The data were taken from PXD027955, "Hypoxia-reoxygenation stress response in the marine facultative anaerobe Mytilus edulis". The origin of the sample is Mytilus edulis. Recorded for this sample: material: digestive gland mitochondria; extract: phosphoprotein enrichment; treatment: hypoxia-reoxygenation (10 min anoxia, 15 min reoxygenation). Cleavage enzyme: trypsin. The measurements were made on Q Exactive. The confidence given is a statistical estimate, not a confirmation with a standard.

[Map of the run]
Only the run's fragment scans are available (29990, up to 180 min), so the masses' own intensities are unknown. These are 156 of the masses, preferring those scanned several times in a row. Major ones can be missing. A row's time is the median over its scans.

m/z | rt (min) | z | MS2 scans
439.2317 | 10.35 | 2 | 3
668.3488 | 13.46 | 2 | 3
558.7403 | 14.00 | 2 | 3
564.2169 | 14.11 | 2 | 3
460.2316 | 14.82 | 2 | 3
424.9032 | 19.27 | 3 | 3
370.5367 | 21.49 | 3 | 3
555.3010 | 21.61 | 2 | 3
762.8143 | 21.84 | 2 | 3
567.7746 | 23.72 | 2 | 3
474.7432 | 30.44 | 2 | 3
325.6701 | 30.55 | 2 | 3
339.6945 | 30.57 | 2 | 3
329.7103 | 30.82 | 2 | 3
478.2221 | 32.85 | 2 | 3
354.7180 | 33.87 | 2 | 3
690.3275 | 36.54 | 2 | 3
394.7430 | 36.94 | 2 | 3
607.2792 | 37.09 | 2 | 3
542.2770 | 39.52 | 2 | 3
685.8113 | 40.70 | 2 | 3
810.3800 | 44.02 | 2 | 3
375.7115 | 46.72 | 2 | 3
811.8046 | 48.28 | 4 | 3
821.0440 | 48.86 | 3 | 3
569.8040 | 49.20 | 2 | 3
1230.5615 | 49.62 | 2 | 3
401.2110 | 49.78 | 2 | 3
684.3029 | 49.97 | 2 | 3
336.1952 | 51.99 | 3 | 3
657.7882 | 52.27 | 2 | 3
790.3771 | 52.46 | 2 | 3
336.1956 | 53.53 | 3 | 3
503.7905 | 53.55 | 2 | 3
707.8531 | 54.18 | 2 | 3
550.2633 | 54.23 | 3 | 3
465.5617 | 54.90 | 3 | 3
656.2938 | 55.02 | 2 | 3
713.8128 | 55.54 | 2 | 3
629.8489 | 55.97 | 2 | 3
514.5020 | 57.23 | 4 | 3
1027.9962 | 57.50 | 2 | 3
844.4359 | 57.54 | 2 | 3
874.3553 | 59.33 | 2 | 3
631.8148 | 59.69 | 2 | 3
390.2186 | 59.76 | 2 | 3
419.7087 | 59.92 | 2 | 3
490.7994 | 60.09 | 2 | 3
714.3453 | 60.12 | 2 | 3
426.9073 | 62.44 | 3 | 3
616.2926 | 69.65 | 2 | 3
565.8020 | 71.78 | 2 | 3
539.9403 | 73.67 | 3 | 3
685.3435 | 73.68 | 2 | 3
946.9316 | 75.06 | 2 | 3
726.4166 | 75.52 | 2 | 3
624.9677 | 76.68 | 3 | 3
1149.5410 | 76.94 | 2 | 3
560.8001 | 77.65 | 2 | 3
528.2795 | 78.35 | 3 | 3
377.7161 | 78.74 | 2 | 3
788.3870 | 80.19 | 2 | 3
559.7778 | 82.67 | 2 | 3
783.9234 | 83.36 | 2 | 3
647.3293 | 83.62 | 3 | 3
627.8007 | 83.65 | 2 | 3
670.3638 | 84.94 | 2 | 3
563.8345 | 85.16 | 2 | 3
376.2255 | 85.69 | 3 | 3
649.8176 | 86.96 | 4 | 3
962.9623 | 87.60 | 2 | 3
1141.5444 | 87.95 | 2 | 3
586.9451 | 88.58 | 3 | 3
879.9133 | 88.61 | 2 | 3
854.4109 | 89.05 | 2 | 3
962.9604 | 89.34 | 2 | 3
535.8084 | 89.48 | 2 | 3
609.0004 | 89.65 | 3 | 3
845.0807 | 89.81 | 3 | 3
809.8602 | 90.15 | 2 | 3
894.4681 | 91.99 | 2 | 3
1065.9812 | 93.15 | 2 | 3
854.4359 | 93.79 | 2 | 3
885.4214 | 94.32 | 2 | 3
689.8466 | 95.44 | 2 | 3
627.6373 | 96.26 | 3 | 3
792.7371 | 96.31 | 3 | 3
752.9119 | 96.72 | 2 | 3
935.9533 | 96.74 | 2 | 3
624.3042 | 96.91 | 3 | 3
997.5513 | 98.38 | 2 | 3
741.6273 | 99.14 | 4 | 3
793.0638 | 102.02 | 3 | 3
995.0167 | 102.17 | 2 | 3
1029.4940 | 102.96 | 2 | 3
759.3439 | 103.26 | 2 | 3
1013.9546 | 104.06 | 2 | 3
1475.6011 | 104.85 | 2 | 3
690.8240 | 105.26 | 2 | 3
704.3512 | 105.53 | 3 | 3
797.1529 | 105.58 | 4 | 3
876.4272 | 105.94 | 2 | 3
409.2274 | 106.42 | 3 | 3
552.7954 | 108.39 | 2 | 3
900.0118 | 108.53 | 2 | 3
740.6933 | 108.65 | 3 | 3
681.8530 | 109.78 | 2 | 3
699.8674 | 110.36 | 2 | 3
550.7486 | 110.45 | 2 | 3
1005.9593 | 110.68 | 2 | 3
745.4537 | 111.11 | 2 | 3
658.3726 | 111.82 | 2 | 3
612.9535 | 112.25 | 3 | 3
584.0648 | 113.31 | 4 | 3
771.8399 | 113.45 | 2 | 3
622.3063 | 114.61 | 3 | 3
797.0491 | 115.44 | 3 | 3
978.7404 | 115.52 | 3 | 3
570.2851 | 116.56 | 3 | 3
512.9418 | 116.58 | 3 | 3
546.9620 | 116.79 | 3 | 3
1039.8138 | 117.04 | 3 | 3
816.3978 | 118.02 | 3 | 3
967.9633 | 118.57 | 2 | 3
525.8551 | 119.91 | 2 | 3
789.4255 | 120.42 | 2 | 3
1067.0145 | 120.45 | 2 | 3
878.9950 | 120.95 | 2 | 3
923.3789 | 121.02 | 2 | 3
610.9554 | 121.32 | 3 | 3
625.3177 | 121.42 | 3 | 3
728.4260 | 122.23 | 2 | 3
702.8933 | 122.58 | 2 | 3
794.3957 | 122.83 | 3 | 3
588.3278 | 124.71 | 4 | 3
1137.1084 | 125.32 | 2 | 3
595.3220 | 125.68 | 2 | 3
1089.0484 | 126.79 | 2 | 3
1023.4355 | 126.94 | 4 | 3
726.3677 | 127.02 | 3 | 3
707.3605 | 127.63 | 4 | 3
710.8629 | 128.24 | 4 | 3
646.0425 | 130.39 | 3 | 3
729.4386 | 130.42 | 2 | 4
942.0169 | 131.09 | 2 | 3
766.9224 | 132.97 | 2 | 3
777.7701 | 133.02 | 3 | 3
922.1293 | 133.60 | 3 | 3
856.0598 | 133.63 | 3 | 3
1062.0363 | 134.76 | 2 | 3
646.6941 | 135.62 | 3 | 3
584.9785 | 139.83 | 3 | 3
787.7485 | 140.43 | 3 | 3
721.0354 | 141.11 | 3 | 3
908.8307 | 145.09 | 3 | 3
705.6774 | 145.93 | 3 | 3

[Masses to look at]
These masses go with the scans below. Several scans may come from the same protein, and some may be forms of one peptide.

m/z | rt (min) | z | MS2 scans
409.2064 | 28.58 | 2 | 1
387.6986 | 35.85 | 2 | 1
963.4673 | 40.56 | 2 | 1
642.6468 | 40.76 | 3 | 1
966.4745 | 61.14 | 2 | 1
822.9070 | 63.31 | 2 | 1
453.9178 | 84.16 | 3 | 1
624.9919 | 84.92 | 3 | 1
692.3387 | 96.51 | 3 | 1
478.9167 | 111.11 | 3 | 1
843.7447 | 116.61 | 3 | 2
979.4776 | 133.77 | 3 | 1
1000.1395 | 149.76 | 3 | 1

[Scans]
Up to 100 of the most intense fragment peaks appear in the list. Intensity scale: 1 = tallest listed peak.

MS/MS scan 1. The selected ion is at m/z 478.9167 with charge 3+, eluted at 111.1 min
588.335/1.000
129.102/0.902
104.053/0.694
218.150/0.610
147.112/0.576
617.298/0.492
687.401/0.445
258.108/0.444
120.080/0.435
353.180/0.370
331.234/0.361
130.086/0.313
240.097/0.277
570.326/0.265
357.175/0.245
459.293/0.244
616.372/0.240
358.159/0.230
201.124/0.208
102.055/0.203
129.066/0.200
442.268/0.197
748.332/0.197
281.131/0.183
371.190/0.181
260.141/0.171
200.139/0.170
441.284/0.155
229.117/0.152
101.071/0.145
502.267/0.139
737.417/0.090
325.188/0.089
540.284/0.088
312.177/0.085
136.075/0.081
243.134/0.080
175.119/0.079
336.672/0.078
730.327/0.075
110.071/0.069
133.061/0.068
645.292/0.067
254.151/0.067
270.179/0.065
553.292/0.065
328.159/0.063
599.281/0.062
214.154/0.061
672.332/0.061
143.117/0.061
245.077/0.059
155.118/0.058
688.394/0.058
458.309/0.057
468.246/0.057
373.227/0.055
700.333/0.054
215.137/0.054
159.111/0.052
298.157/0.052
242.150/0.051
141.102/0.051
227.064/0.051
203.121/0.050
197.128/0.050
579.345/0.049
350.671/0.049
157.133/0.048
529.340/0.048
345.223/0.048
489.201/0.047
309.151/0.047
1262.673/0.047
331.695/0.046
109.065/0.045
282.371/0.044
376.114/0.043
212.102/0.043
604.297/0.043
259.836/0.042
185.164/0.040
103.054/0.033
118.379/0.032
Leading candidate: MKLEDMVEQLAK
P(correct): 99%
Ions assigned:
mz,ion
101.071,imm. Q
102.055,imm. E
104.053,imm. M
129.102,y1-H2O
130.086,y1-NH3
147.112,y1
200.139,y2-H2O
201.124,y2-NH3
214.154,int QL-CO
215.137,int LE-CO
218.150,y2
227.064,int ED-H2O
229.117,int VE
240.097,int EQ-H2O
242.150,int QL
243.134,int LE
245.077,int ED
258.108,int EQ
260.141,b2
309.151,b5(2+)
331.234,y3
353.180,int EQL-H2O
357.175,int VEQ
358.159,int LED
371.190,int EQL
373.227,b3
376.114,int EDM
441.284,y4-H2O
442.268,y4-NH3
459.293,y4
489.201,int LEDM
502.267,b4
570.326,y5-H2O
588.335,y5
599.281,b5-H2O
617.298,b5
687.401,y6
730.327,b6-H2O
748.332,b6

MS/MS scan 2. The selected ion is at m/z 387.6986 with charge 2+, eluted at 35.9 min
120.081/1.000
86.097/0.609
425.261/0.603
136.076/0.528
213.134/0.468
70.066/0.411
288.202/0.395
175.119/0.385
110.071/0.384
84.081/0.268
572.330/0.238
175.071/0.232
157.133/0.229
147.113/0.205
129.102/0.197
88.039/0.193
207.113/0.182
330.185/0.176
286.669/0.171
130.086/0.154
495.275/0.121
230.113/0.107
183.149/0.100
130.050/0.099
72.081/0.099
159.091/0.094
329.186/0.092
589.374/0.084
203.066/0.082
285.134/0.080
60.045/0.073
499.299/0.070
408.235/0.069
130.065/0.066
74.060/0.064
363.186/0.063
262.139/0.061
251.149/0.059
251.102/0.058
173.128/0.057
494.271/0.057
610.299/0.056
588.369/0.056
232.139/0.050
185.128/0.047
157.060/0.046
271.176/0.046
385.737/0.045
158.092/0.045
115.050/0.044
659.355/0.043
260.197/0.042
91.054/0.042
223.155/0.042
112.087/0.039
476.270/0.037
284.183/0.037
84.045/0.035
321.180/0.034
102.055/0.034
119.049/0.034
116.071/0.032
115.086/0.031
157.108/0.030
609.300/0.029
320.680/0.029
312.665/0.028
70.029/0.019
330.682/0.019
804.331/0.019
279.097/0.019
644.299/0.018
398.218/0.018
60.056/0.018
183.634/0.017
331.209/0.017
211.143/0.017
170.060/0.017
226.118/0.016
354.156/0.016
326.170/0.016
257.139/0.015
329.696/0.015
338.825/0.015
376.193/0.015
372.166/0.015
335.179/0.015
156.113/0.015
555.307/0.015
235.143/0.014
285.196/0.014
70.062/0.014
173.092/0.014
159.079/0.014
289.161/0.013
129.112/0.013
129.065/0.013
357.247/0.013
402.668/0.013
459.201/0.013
Leading candidate: no peptide assigned

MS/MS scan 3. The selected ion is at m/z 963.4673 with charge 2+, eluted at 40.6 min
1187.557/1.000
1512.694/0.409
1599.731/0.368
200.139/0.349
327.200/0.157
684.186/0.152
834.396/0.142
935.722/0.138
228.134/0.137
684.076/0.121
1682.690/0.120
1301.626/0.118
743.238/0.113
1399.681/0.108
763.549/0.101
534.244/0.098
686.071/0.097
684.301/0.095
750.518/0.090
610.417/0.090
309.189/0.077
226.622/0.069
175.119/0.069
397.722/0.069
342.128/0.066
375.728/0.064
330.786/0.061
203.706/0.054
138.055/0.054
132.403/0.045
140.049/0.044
Leading candidate: NLVSPNNPQQQTAAC(+57.02)QR
P(correct): 99%
Ions assigned:
mz,ion
175.119,y1
200.139,a2
228.134,b2
309.189,b3-H2O
327.200,b3
534.244,y4
834.396,y7
1187.557,y10
1512.694,y13
1599.731,y14

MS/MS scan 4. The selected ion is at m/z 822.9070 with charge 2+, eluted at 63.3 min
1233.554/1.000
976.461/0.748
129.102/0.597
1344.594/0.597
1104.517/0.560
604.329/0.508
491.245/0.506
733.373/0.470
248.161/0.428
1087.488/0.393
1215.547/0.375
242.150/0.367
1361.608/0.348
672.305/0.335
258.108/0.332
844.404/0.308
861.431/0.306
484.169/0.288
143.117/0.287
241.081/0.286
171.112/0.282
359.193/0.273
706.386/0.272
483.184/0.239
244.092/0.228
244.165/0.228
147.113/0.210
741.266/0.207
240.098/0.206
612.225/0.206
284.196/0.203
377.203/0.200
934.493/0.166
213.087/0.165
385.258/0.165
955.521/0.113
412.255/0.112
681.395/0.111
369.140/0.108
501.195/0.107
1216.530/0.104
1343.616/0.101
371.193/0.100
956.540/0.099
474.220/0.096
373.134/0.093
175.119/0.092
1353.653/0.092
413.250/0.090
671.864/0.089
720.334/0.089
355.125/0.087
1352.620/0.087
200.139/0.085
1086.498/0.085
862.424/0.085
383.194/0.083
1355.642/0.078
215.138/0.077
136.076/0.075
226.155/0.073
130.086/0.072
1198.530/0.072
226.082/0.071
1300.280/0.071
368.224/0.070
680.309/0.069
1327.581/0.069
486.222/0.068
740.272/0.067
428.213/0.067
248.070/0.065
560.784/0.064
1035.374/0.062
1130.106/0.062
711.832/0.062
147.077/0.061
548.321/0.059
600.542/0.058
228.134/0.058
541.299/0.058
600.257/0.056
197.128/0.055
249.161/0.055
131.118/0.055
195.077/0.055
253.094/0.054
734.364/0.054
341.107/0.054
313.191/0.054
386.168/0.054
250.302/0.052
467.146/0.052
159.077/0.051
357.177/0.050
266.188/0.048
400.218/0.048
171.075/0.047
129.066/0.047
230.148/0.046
Leading candidate: GLIQEQDQELNETK
P(correct): 99%
Ions assigned:
mz,ion
129.102,y1-H2O
130.086,y1-NH3
143.117,a2
147.113,y1
171.112,b2
200.139,int LN-CO
228.134,int LN
230.148,y2-H2O
240.098,int QE-H2O
242.150,int IQ
244.092,int QD
248.161,y2
258.108,int QE
266.188,b3-H2O
284.196,b3
355.125,int EQD-H2O
357.177,int ELN
359.193,y3-H2O
371.193,int IQE
373.134,int EQD
377.203,y3
386.168,int QEQ
412.255,b4
474.220,y4-NH3
486.222,int DQEL
491.245,y4
501.195,int QEQD
541.299,b5
604.329,y5
672.305,y11-H2O(2+)
733.373,y6
844.404,y7-NH3
861.431,y7
976.461,y8
1086.498,y9-H2O
1087.488,y9-NH3
1104.517,y9
1215.547,y10-H2O
1216.530,y10-NH3
1233.554,y10
1343.616,y11-H2O
1344.594,y11-NH3
1361.608,y11

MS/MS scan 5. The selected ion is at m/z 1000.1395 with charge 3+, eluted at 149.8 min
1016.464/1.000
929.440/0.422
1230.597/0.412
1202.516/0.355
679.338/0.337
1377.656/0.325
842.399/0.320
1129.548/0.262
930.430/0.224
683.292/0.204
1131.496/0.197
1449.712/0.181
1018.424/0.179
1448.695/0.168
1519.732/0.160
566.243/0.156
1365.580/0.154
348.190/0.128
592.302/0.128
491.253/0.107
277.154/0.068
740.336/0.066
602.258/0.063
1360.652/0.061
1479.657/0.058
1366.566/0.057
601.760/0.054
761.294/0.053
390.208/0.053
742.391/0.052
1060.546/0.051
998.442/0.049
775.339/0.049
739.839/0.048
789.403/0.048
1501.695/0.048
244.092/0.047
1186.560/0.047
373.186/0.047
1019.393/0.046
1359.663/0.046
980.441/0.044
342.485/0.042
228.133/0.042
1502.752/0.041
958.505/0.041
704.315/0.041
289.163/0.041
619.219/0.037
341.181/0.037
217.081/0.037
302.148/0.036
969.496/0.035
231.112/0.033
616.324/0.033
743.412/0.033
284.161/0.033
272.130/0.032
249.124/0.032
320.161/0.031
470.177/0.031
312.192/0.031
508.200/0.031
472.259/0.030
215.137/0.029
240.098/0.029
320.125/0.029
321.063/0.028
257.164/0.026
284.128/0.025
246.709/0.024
Leading candidate: AAESEDSAEQLAYLAAFTISSYSTTTNR isolated at M+1
P(correct): 99%
Ions assigned:
mz,ion
215.137,int TI
217.081,int ES
231.112,int FT-H2O
249.124,int FT
277.154,int YL
289.163,y2
302.148,int AFT-H2O
320.161,int AFT
348.190,int LAY
373.186,y3-NH3
390.208,y3
491.253,y4
592.302,y5
679.338,y6
761.294,b8
842.399,y7
929.440,y8
998.442,y9-H2O
1016.464,y9
1129.548,y10
1131.496,b11
1202.516,b12
1230.597,y11
1359.663,y12-H2O
1360.652,y12-NH3
1365.580,b13
1377.656,y12
1448.695,y13
1519.732,y14

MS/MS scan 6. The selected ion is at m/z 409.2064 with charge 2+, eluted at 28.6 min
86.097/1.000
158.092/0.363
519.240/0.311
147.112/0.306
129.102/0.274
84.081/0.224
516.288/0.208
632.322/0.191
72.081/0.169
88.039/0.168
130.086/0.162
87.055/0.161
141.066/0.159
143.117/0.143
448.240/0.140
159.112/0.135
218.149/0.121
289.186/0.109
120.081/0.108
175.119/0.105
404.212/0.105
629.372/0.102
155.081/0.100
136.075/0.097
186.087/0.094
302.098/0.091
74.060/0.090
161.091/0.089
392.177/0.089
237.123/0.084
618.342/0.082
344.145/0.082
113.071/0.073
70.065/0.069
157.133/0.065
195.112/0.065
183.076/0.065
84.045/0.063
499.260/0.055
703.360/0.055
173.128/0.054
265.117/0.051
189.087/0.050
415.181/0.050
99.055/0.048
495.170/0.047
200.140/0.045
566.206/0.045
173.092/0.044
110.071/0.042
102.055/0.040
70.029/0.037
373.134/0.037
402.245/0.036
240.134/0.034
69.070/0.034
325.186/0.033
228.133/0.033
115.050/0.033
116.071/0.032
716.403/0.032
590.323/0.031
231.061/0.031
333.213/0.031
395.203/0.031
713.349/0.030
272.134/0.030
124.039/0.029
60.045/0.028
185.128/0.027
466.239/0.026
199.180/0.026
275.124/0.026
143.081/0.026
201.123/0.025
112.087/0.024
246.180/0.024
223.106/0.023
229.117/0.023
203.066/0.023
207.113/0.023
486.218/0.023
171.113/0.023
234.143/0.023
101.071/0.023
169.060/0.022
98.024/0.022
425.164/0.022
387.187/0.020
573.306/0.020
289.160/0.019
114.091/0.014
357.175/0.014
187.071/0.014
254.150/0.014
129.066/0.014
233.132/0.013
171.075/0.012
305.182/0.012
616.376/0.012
Leading candidate: NALDDAAK
P(correct): 99%
Ions assigned:
mz,ion
84.081,imm. K-NH3
86.097,imm. L/I
87.055,a1
88.039,imm. D
129.102,y1-H2O
130.086,y1-NH3
147.112,y1
158.092,a2
169.060,b2-NH3
186.087,b2
200.140,y2-H2O
201.123,y2-NH3
218.149,y2
289.186,y3
302.098,int DDA
344.145,int LDD
373.134,int DDAA
387.187,y4-NH3
404.212,y4
415.181,int ALDD
519.240,y5
632.322,y6
703.360,y7

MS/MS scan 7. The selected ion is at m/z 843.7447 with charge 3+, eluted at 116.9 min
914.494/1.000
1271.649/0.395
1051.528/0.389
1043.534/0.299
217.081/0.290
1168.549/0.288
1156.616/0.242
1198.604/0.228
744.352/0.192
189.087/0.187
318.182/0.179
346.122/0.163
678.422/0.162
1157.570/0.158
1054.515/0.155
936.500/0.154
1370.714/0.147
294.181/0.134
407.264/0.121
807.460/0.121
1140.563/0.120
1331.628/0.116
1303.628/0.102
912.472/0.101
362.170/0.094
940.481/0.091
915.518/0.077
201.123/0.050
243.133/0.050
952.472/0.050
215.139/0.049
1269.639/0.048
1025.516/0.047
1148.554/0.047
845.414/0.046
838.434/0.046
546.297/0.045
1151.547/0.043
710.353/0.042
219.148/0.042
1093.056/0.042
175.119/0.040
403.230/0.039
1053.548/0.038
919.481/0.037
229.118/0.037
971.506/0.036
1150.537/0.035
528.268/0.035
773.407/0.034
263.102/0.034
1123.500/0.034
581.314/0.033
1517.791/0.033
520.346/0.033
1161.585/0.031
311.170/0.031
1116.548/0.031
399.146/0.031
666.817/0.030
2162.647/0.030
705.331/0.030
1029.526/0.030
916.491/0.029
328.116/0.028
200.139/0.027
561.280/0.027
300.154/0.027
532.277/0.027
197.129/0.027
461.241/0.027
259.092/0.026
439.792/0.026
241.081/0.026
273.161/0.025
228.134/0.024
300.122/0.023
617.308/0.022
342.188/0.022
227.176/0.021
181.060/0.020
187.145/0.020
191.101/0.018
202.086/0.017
Leading candidate: SEEIERPVNNYFDEEGTLLFK
P(correct): 99%
Ions assigned:
mz,ion
187.145,int TL-CO
189.087,a2
197.129,int PV
215.139,int TL
217.081,b2
227.176,int LL
241.081,int EE-H2O
243.133,int EI
259.092,int EE
263.102,int FD
294.181,y2
311.170,int PVN
328.116,b3-H2O
346.122,b3
407.264,y3
520.346,y4
678.422,y6
744.352,b6
807.460,y7
912.472,a8
919.481,y8-NH3
936.500,y8
940.481,b8
971.506,y16(2+)
1051.528,y9
1054.515,b9
1140.563,a10
1148.554,y19-NH3(2+)
1150.537,b10-H2O
1151.547,b10-NH3
1168.549,b10
1198.604,y10
1303.628,a11
1331.628,b11

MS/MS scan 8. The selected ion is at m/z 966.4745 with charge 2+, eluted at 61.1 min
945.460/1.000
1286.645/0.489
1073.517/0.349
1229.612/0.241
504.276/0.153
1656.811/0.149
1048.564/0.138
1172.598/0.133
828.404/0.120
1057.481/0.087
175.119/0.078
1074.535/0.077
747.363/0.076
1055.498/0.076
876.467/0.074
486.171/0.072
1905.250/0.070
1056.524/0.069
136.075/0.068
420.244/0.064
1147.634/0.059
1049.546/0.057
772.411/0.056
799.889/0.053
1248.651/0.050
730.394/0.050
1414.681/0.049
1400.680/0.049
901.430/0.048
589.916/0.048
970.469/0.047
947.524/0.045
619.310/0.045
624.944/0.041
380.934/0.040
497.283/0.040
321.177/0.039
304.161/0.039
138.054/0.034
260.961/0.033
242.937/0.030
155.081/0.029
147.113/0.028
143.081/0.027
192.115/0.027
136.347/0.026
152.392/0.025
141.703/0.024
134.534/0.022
Leading candidate: YLGPSQGGVQPTGADTVER
P(correct): 99%
Ions assigned:
mz,ion
136.075,imm. Y
155.081,int GP
175.119,y1
304.161,y2
504.276,y4
619.310,y5
747.363,y7
799.889,y16(2+)
828.404,y17(2+)
945.460,y9
970.469,b10-NH3
1055.498,y10-H2O
1073.517,y10
1172.598,y11
1229.612,y12
1286.645,y13
1414.681,y14

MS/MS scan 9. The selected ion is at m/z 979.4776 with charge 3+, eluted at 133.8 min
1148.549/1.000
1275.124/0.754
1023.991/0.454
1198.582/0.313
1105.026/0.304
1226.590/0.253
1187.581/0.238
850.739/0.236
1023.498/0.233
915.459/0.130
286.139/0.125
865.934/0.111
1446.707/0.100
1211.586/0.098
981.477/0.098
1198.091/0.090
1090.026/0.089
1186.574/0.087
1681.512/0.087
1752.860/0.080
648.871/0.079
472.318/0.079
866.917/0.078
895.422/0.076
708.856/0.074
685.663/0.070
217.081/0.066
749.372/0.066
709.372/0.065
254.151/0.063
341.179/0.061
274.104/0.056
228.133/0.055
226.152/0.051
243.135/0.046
Leading candidate: LGDTPGVSYSEVANEALEC(+57.02)GREELAIR isolated at M+1
P(correct): 90%
Ions assigned:
mz,ion
217.081,int DT
243.135,int LE
254.151,int PGV
274.104,int GDT
286.139,b3
341.179,int PGVS
472.318,y4
708.856,y12(2+)
865.934,y15(2+)
915.459,y16(2+)
1023.498,y18(2+)
1023.991,y18(2+) iso1
1105.026,y19(2+)
1148.549,y20(2+)
1187.581,b12-H2O
1198.091,y21(2+)
1226.590,y22(2+)
1275.124,y23(2+)

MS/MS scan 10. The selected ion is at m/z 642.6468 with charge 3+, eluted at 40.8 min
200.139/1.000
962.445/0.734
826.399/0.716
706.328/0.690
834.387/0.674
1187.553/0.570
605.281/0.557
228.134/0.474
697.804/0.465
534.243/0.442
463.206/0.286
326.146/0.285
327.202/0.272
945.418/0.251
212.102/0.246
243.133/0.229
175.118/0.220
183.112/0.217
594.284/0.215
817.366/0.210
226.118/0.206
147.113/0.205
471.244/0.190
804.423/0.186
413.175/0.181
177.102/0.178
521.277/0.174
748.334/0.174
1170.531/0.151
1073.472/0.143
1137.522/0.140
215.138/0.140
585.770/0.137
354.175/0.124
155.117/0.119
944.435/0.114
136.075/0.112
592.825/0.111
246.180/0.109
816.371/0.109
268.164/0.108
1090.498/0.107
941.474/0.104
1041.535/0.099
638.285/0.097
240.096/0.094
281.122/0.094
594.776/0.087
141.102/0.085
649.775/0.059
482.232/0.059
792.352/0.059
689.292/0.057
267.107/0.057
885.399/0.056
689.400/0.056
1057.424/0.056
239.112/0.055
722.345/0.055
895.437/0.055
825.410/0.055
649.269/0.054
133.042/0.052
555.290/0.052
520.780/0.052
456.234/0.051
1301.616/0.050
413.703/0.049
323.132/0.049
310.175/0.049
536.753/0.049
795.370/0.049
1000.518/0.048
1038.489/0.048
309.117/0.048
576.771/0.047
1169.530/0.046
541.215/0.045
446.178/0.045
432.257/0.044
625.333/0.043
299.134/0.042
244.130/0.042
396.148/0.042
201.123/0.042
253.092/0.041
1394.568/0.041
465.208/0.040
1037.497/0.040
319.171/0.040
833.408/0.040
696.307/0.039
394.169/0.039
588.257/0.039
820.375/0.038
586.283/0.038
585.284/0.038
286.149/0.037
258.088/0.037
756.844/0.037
Same neutral mass as scan 3, at another charge and at about the same time. Recurring here: that scan's b2, b3, y1, y4, y7 and y10.
Leading candidate: NLVSPNNPQQQTAAC(+57.02)QR
P(correct): 99%
Ions assigned:
mz,ion
133.042,imm. C(cam)
175.118,y1
200.139,a2
212.102,int PN
226.118,int PQ
228.134,b2
244.130,int TAA
281.122,int SPN-H2O
286.149,y2-NH3
299.134,int SPN
310.175,b3-NH3
326.146,int PNN
327.202,b3
354.175,int PQQ
413.175,int SPNN
446.178,y3-NH3
463.206,y3
482.232,int PQQQ
534.243,y4
536.753,y9-H2O(2+)
585.284,y10-H2O(2+)
585.770,y10-NH3(2+)
588.257,y5-NH3
594.284,y10(2+)
605.281,y5
625.333,b6
689.292,y6-NH3
706.328,y6
722.345,b7-NH3
748.334,y13-NH3(2+)
756.844,y13(2+)
816.371,y7-H2O
817.366,y7-NH3
834.387,y7
944.435,y8-H2O
945.418,y8-NH3
962.445,y8
1073.472,y9-NH3
1090.498,y9
1169.530,y10-H2O
1170.531,y10-NH3
1187.553,y10
1301.616,y11
Another precursor seems to contribute: LEVHDKEWVK (2+, m/z 641.84): y1 147.113, b2 243.133, y2 246.180, y3 432.257, y5 689.400, y6 804.423, b8 1037.497

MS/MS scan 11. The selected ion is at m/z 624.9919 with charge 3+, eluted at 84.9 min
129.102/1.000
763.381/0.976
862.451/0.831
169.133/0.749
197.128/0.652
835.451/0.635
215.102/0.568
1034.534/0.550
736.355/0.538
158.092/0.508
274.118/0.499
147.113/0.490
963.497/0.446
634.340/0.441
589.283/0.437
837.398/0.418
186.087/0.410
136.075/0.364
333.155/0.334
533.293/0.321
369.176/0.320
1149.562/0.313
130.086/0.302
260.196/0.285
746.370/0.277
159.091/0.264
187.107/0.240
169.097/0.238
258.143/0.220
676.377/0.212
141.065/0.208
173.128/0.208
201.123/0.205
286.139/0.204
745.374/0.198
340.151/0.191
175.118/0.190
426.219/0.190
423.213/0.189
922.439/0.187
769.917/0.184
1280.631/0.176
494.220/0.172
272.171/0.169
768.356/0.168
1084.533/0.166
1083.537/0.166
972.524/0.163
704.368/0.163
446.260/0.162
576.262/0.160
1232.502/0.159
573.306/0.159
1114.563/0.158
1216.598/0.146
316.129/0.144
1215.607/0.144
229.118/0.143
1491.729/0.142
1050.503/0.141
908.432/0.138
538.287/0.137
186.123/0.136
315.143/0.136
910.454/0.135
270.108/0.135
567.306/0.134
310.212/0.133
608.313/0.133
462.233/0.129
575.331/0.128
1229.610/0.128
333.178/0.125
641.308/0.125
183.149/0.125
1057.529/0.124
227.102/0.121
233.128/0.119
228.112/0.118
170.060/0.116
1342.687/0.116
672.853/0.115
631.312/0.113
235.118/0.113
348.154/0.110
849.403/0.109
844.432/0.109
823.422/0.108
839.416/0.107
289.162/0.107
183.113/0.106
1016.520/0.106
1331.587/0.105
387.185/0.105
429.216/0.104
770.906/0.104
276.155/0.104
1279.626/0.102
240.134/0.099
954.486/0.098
Leading candidate: GKPVFETGPHFTLWEK
P(correct): 99%
Ions assigned:
mz,ion
129.102,y1-H2O
130.086,y1-NH3
147.113,y1
159.091,imm. W
169.097,b2-NH3
183.113,b4-NH3(2+)
186.123,b2
258.143,y2-H2O
276.155,y2
462.233,y3
608.313,y10(2+)
641.308,b12-NH3(2+)
676.377,y5
746.370,y12(2+)
823.422,y6
844.432,y14(2+)
1057.529,y8
1114.563,y9
1215.607,y10
1280.631,b12-H2O
1491.729,y12

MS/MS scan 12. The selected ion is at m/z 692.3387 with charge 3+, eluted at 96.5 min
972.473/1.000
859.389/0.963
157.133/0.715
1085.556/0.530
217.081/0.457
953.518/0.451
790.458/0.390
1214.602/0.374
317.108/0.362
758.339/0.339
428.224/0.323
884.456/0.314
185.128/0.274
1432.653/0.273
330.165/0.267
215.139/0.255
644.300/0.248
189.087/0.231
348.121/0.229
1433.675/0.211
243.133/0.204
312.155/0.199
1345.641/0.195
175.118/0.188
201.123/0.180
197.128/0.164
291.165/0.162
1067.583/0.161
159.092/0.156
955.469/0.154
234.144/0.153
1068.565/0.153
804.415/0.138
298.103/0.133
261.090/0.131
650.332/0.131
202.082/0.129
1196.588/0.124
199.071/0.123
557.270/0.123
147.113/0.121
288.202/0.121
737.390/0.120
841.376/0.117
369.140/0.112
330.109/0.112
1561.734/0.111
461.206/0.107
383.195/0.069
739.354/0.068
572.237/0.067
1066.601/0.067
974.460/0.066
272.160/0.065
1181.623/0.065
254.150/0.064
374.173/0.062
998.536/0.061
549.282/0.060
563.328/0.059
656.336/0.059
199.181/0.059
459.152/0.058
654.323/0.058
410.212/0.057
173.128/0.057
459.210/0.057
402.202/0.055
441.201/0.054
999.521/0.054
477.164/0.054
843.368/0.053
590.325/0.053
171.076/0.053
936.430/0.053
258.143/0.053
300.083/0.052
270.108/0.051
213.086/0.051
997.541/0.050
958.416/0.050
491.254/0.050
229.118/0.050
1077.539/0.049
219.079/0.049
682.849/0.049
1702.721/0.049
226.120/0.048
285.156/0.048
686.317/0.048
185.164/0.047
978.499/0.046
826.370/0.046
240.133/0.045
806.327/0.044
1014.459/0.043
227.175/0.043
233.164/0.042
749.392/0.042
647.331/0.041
Leading candidate: ALSELESMEILTNSEHGSK
P(correct): 99%
Ions assigned:
mz,ion
147.113,y1
157.133,a2
173.128,int LS-CO
185.128,b2
189.087,int SE-CO
197.128,int LT-H2O
199.071,int SE-H2O
199.181,int IL-CO
201.123,int LS
202.082,int NS
215.139,int LT
217.081,int SE
219.079,int SM
227.175,int IL
234.144,y2
243.133,int EL
254.150,b3-H2O
261.090,int ME
272.160,b3
291.165,y3
312.155,int LSE-H2O
330.109,int ESM-H2O
330.165,int LSE
348.121,int ESM
374.173,int MEI
383.195,b4-H2O
410.212,y4-H2O
428.224,y4
459.210,int SELE
461.206,int LESM
477.164,int ESME
557.270,y5
644.300,y6
758.339,y7
841.376,y8-H2O
859.389,y8
972.473,y9
1085.556,y10
1196.588,y11-H2O
1214.602,y11
1345.641,y12

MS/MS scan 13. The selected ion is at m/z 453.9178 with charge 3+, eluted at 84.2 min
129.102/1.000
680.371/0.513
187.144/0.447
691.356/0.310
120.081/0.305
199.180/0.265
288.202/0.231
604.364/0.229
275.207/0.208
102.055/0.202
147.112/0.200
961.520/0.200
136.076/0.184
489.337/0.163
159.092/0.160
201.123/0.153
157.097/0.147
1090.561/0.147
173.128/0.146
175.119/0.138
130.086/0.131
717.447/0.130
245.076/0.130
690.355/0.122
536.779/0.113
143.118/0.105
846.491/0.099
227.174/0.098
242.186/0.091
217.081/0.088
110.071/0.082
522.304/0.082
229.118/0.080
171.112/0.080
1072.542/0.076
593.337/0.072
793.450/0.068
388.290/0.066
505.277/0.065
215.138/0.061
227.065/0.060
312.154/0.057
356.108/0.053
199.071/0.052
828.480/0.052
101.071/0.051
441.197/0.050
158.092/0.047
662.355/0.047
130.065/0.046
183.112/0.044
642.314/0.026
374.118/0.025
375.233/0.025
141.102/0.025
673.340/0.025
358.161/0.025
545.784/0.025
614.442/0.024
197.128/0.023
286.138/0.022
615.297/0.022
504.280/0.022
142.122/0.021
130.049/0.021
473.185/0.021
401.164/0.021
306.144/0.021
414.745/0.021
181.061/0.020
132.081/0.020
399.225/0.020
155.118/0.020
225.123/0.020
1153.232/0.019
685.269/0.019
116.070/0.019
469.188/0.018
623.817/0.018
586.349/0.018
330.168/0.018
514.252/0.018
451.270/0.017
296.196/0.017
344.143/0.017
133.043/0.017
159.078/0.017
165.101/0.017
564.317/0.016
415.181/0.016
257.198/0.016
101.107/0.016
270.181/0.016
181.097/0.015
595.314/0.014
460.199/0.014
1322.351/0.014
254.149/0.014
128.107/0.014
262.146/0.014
Leading candidate: LGVEDELDTLKK
P(correct): 99%
Ions assigned:
mz,ion
101.107,imm. K
102.055,imm. E
129.102,y1-H2O
130.086,y1-NH3
143.118,a2
147.112,y1
171.112,b2
242.186,a3
257.198,y2-H2O
270.181,b3
275.207,y2
286.138,int GVE
312.154,int LDT-H2O
330.168,int LDT
344.143,int VED
356.108,int EDE-H2O
358.161,int DEL
374.118,int EDE
388.290,y3
399.225,b4
401.164,int GVED
414.745,y7-H2O(2+)
473.185,int VEDE
489.337,y4
514.252,b5
536.779,y9-H2O(2+)
545.784,y9(2+)
586.349,y5-H2O
595.314,y10(2+)
604.364,y5
680.371,p(2+)
717.447,y6
828.480,y7-H2O
846.491,y7
961.520,y8
1072.542,y9-H2O
1090.561,y9

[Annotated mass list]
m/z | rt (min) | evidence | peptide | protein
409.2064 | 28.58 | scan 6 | NALDDAAK | Signal peptidase complex subunit 2 (A0A8S3RX54)
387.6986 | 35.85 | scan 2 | unknown | -
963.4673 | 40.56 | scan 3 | NLVSPNNPQQQTAAC(+57.02)QR | General vesicular transport factor p115 (A0A8S3U061)
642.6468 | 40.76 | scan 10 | NLVSPNNPQQQTAAC(+57.02)QR | General vesicular transport factor p115 (A0A8S3U061)
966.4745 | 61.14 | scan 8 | YLGPSQGGVQPTGADTVER | General vesicular transport factor p115 (A0A8S3U061)
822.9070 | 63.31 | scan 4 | GLIQEQDQELNETK | General vesicular transport factor p115 (A0A8S3U061)
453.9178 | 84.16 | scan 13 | LGVEDELDTLKK | General vesicular transport factor p115 (A0A8S3U061)
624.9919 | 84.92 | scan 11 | GKPVFETGPHFTLWEK | Oxysterol-binding protein (A0A8S3SNY9)
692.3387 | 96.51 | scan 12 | ALSELESMEILTNSEHGSK | Oxysterol-binding protein (A0A8S3SNY9)
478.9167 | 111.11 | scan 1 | MKLEDMVEQLAK | Oxysterol-binding protein (A0A8S3SNY9)
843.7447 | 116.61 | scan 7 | SEEIERPVNNYFDEEGTLLFK | Signal peptidase complex subunit 2 (A0A8S3RX54)
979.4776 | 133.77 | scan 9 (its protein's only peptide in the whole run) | LGDTPGVSYSEVANEALEC(+57.02)GREELAIR isolated at M+1 | Vacuolar protein sorting-associated protein 16 homolog (A0A8S3TYA3) (rests on one peptide)
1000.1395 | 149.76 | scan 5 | AAESEDSAEQLAYLAAFTISSYSTTTNR isolated at M+1 | Oxysterol-binding protein (A0A8S3SNY9)

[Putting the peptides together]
- Scans 1, 5, 11 and 12: 4 peptides of Oxysterol-binding protein (MEDL_33886, A0A8S3SNY9). These scans cover residues 156-174, 222-233, 431-458 and 631-646 of its 771 residues.
- Scans 3, 4, 8, 10 and 13: 4 peptides of General vesicular transport factor p115 (MEDL_51634, A0A8S3U061). These scans cover residues 7-25, 255-271, 621-634 and 848-859 of its 884 residues.
- Scans 6 and 7: 2 peptides of Signal peptidase complex subunit 2 (MEDL_27263, A0A8S3RX54). These scans cover residues 23-30 and 151-171 of its 191 residues.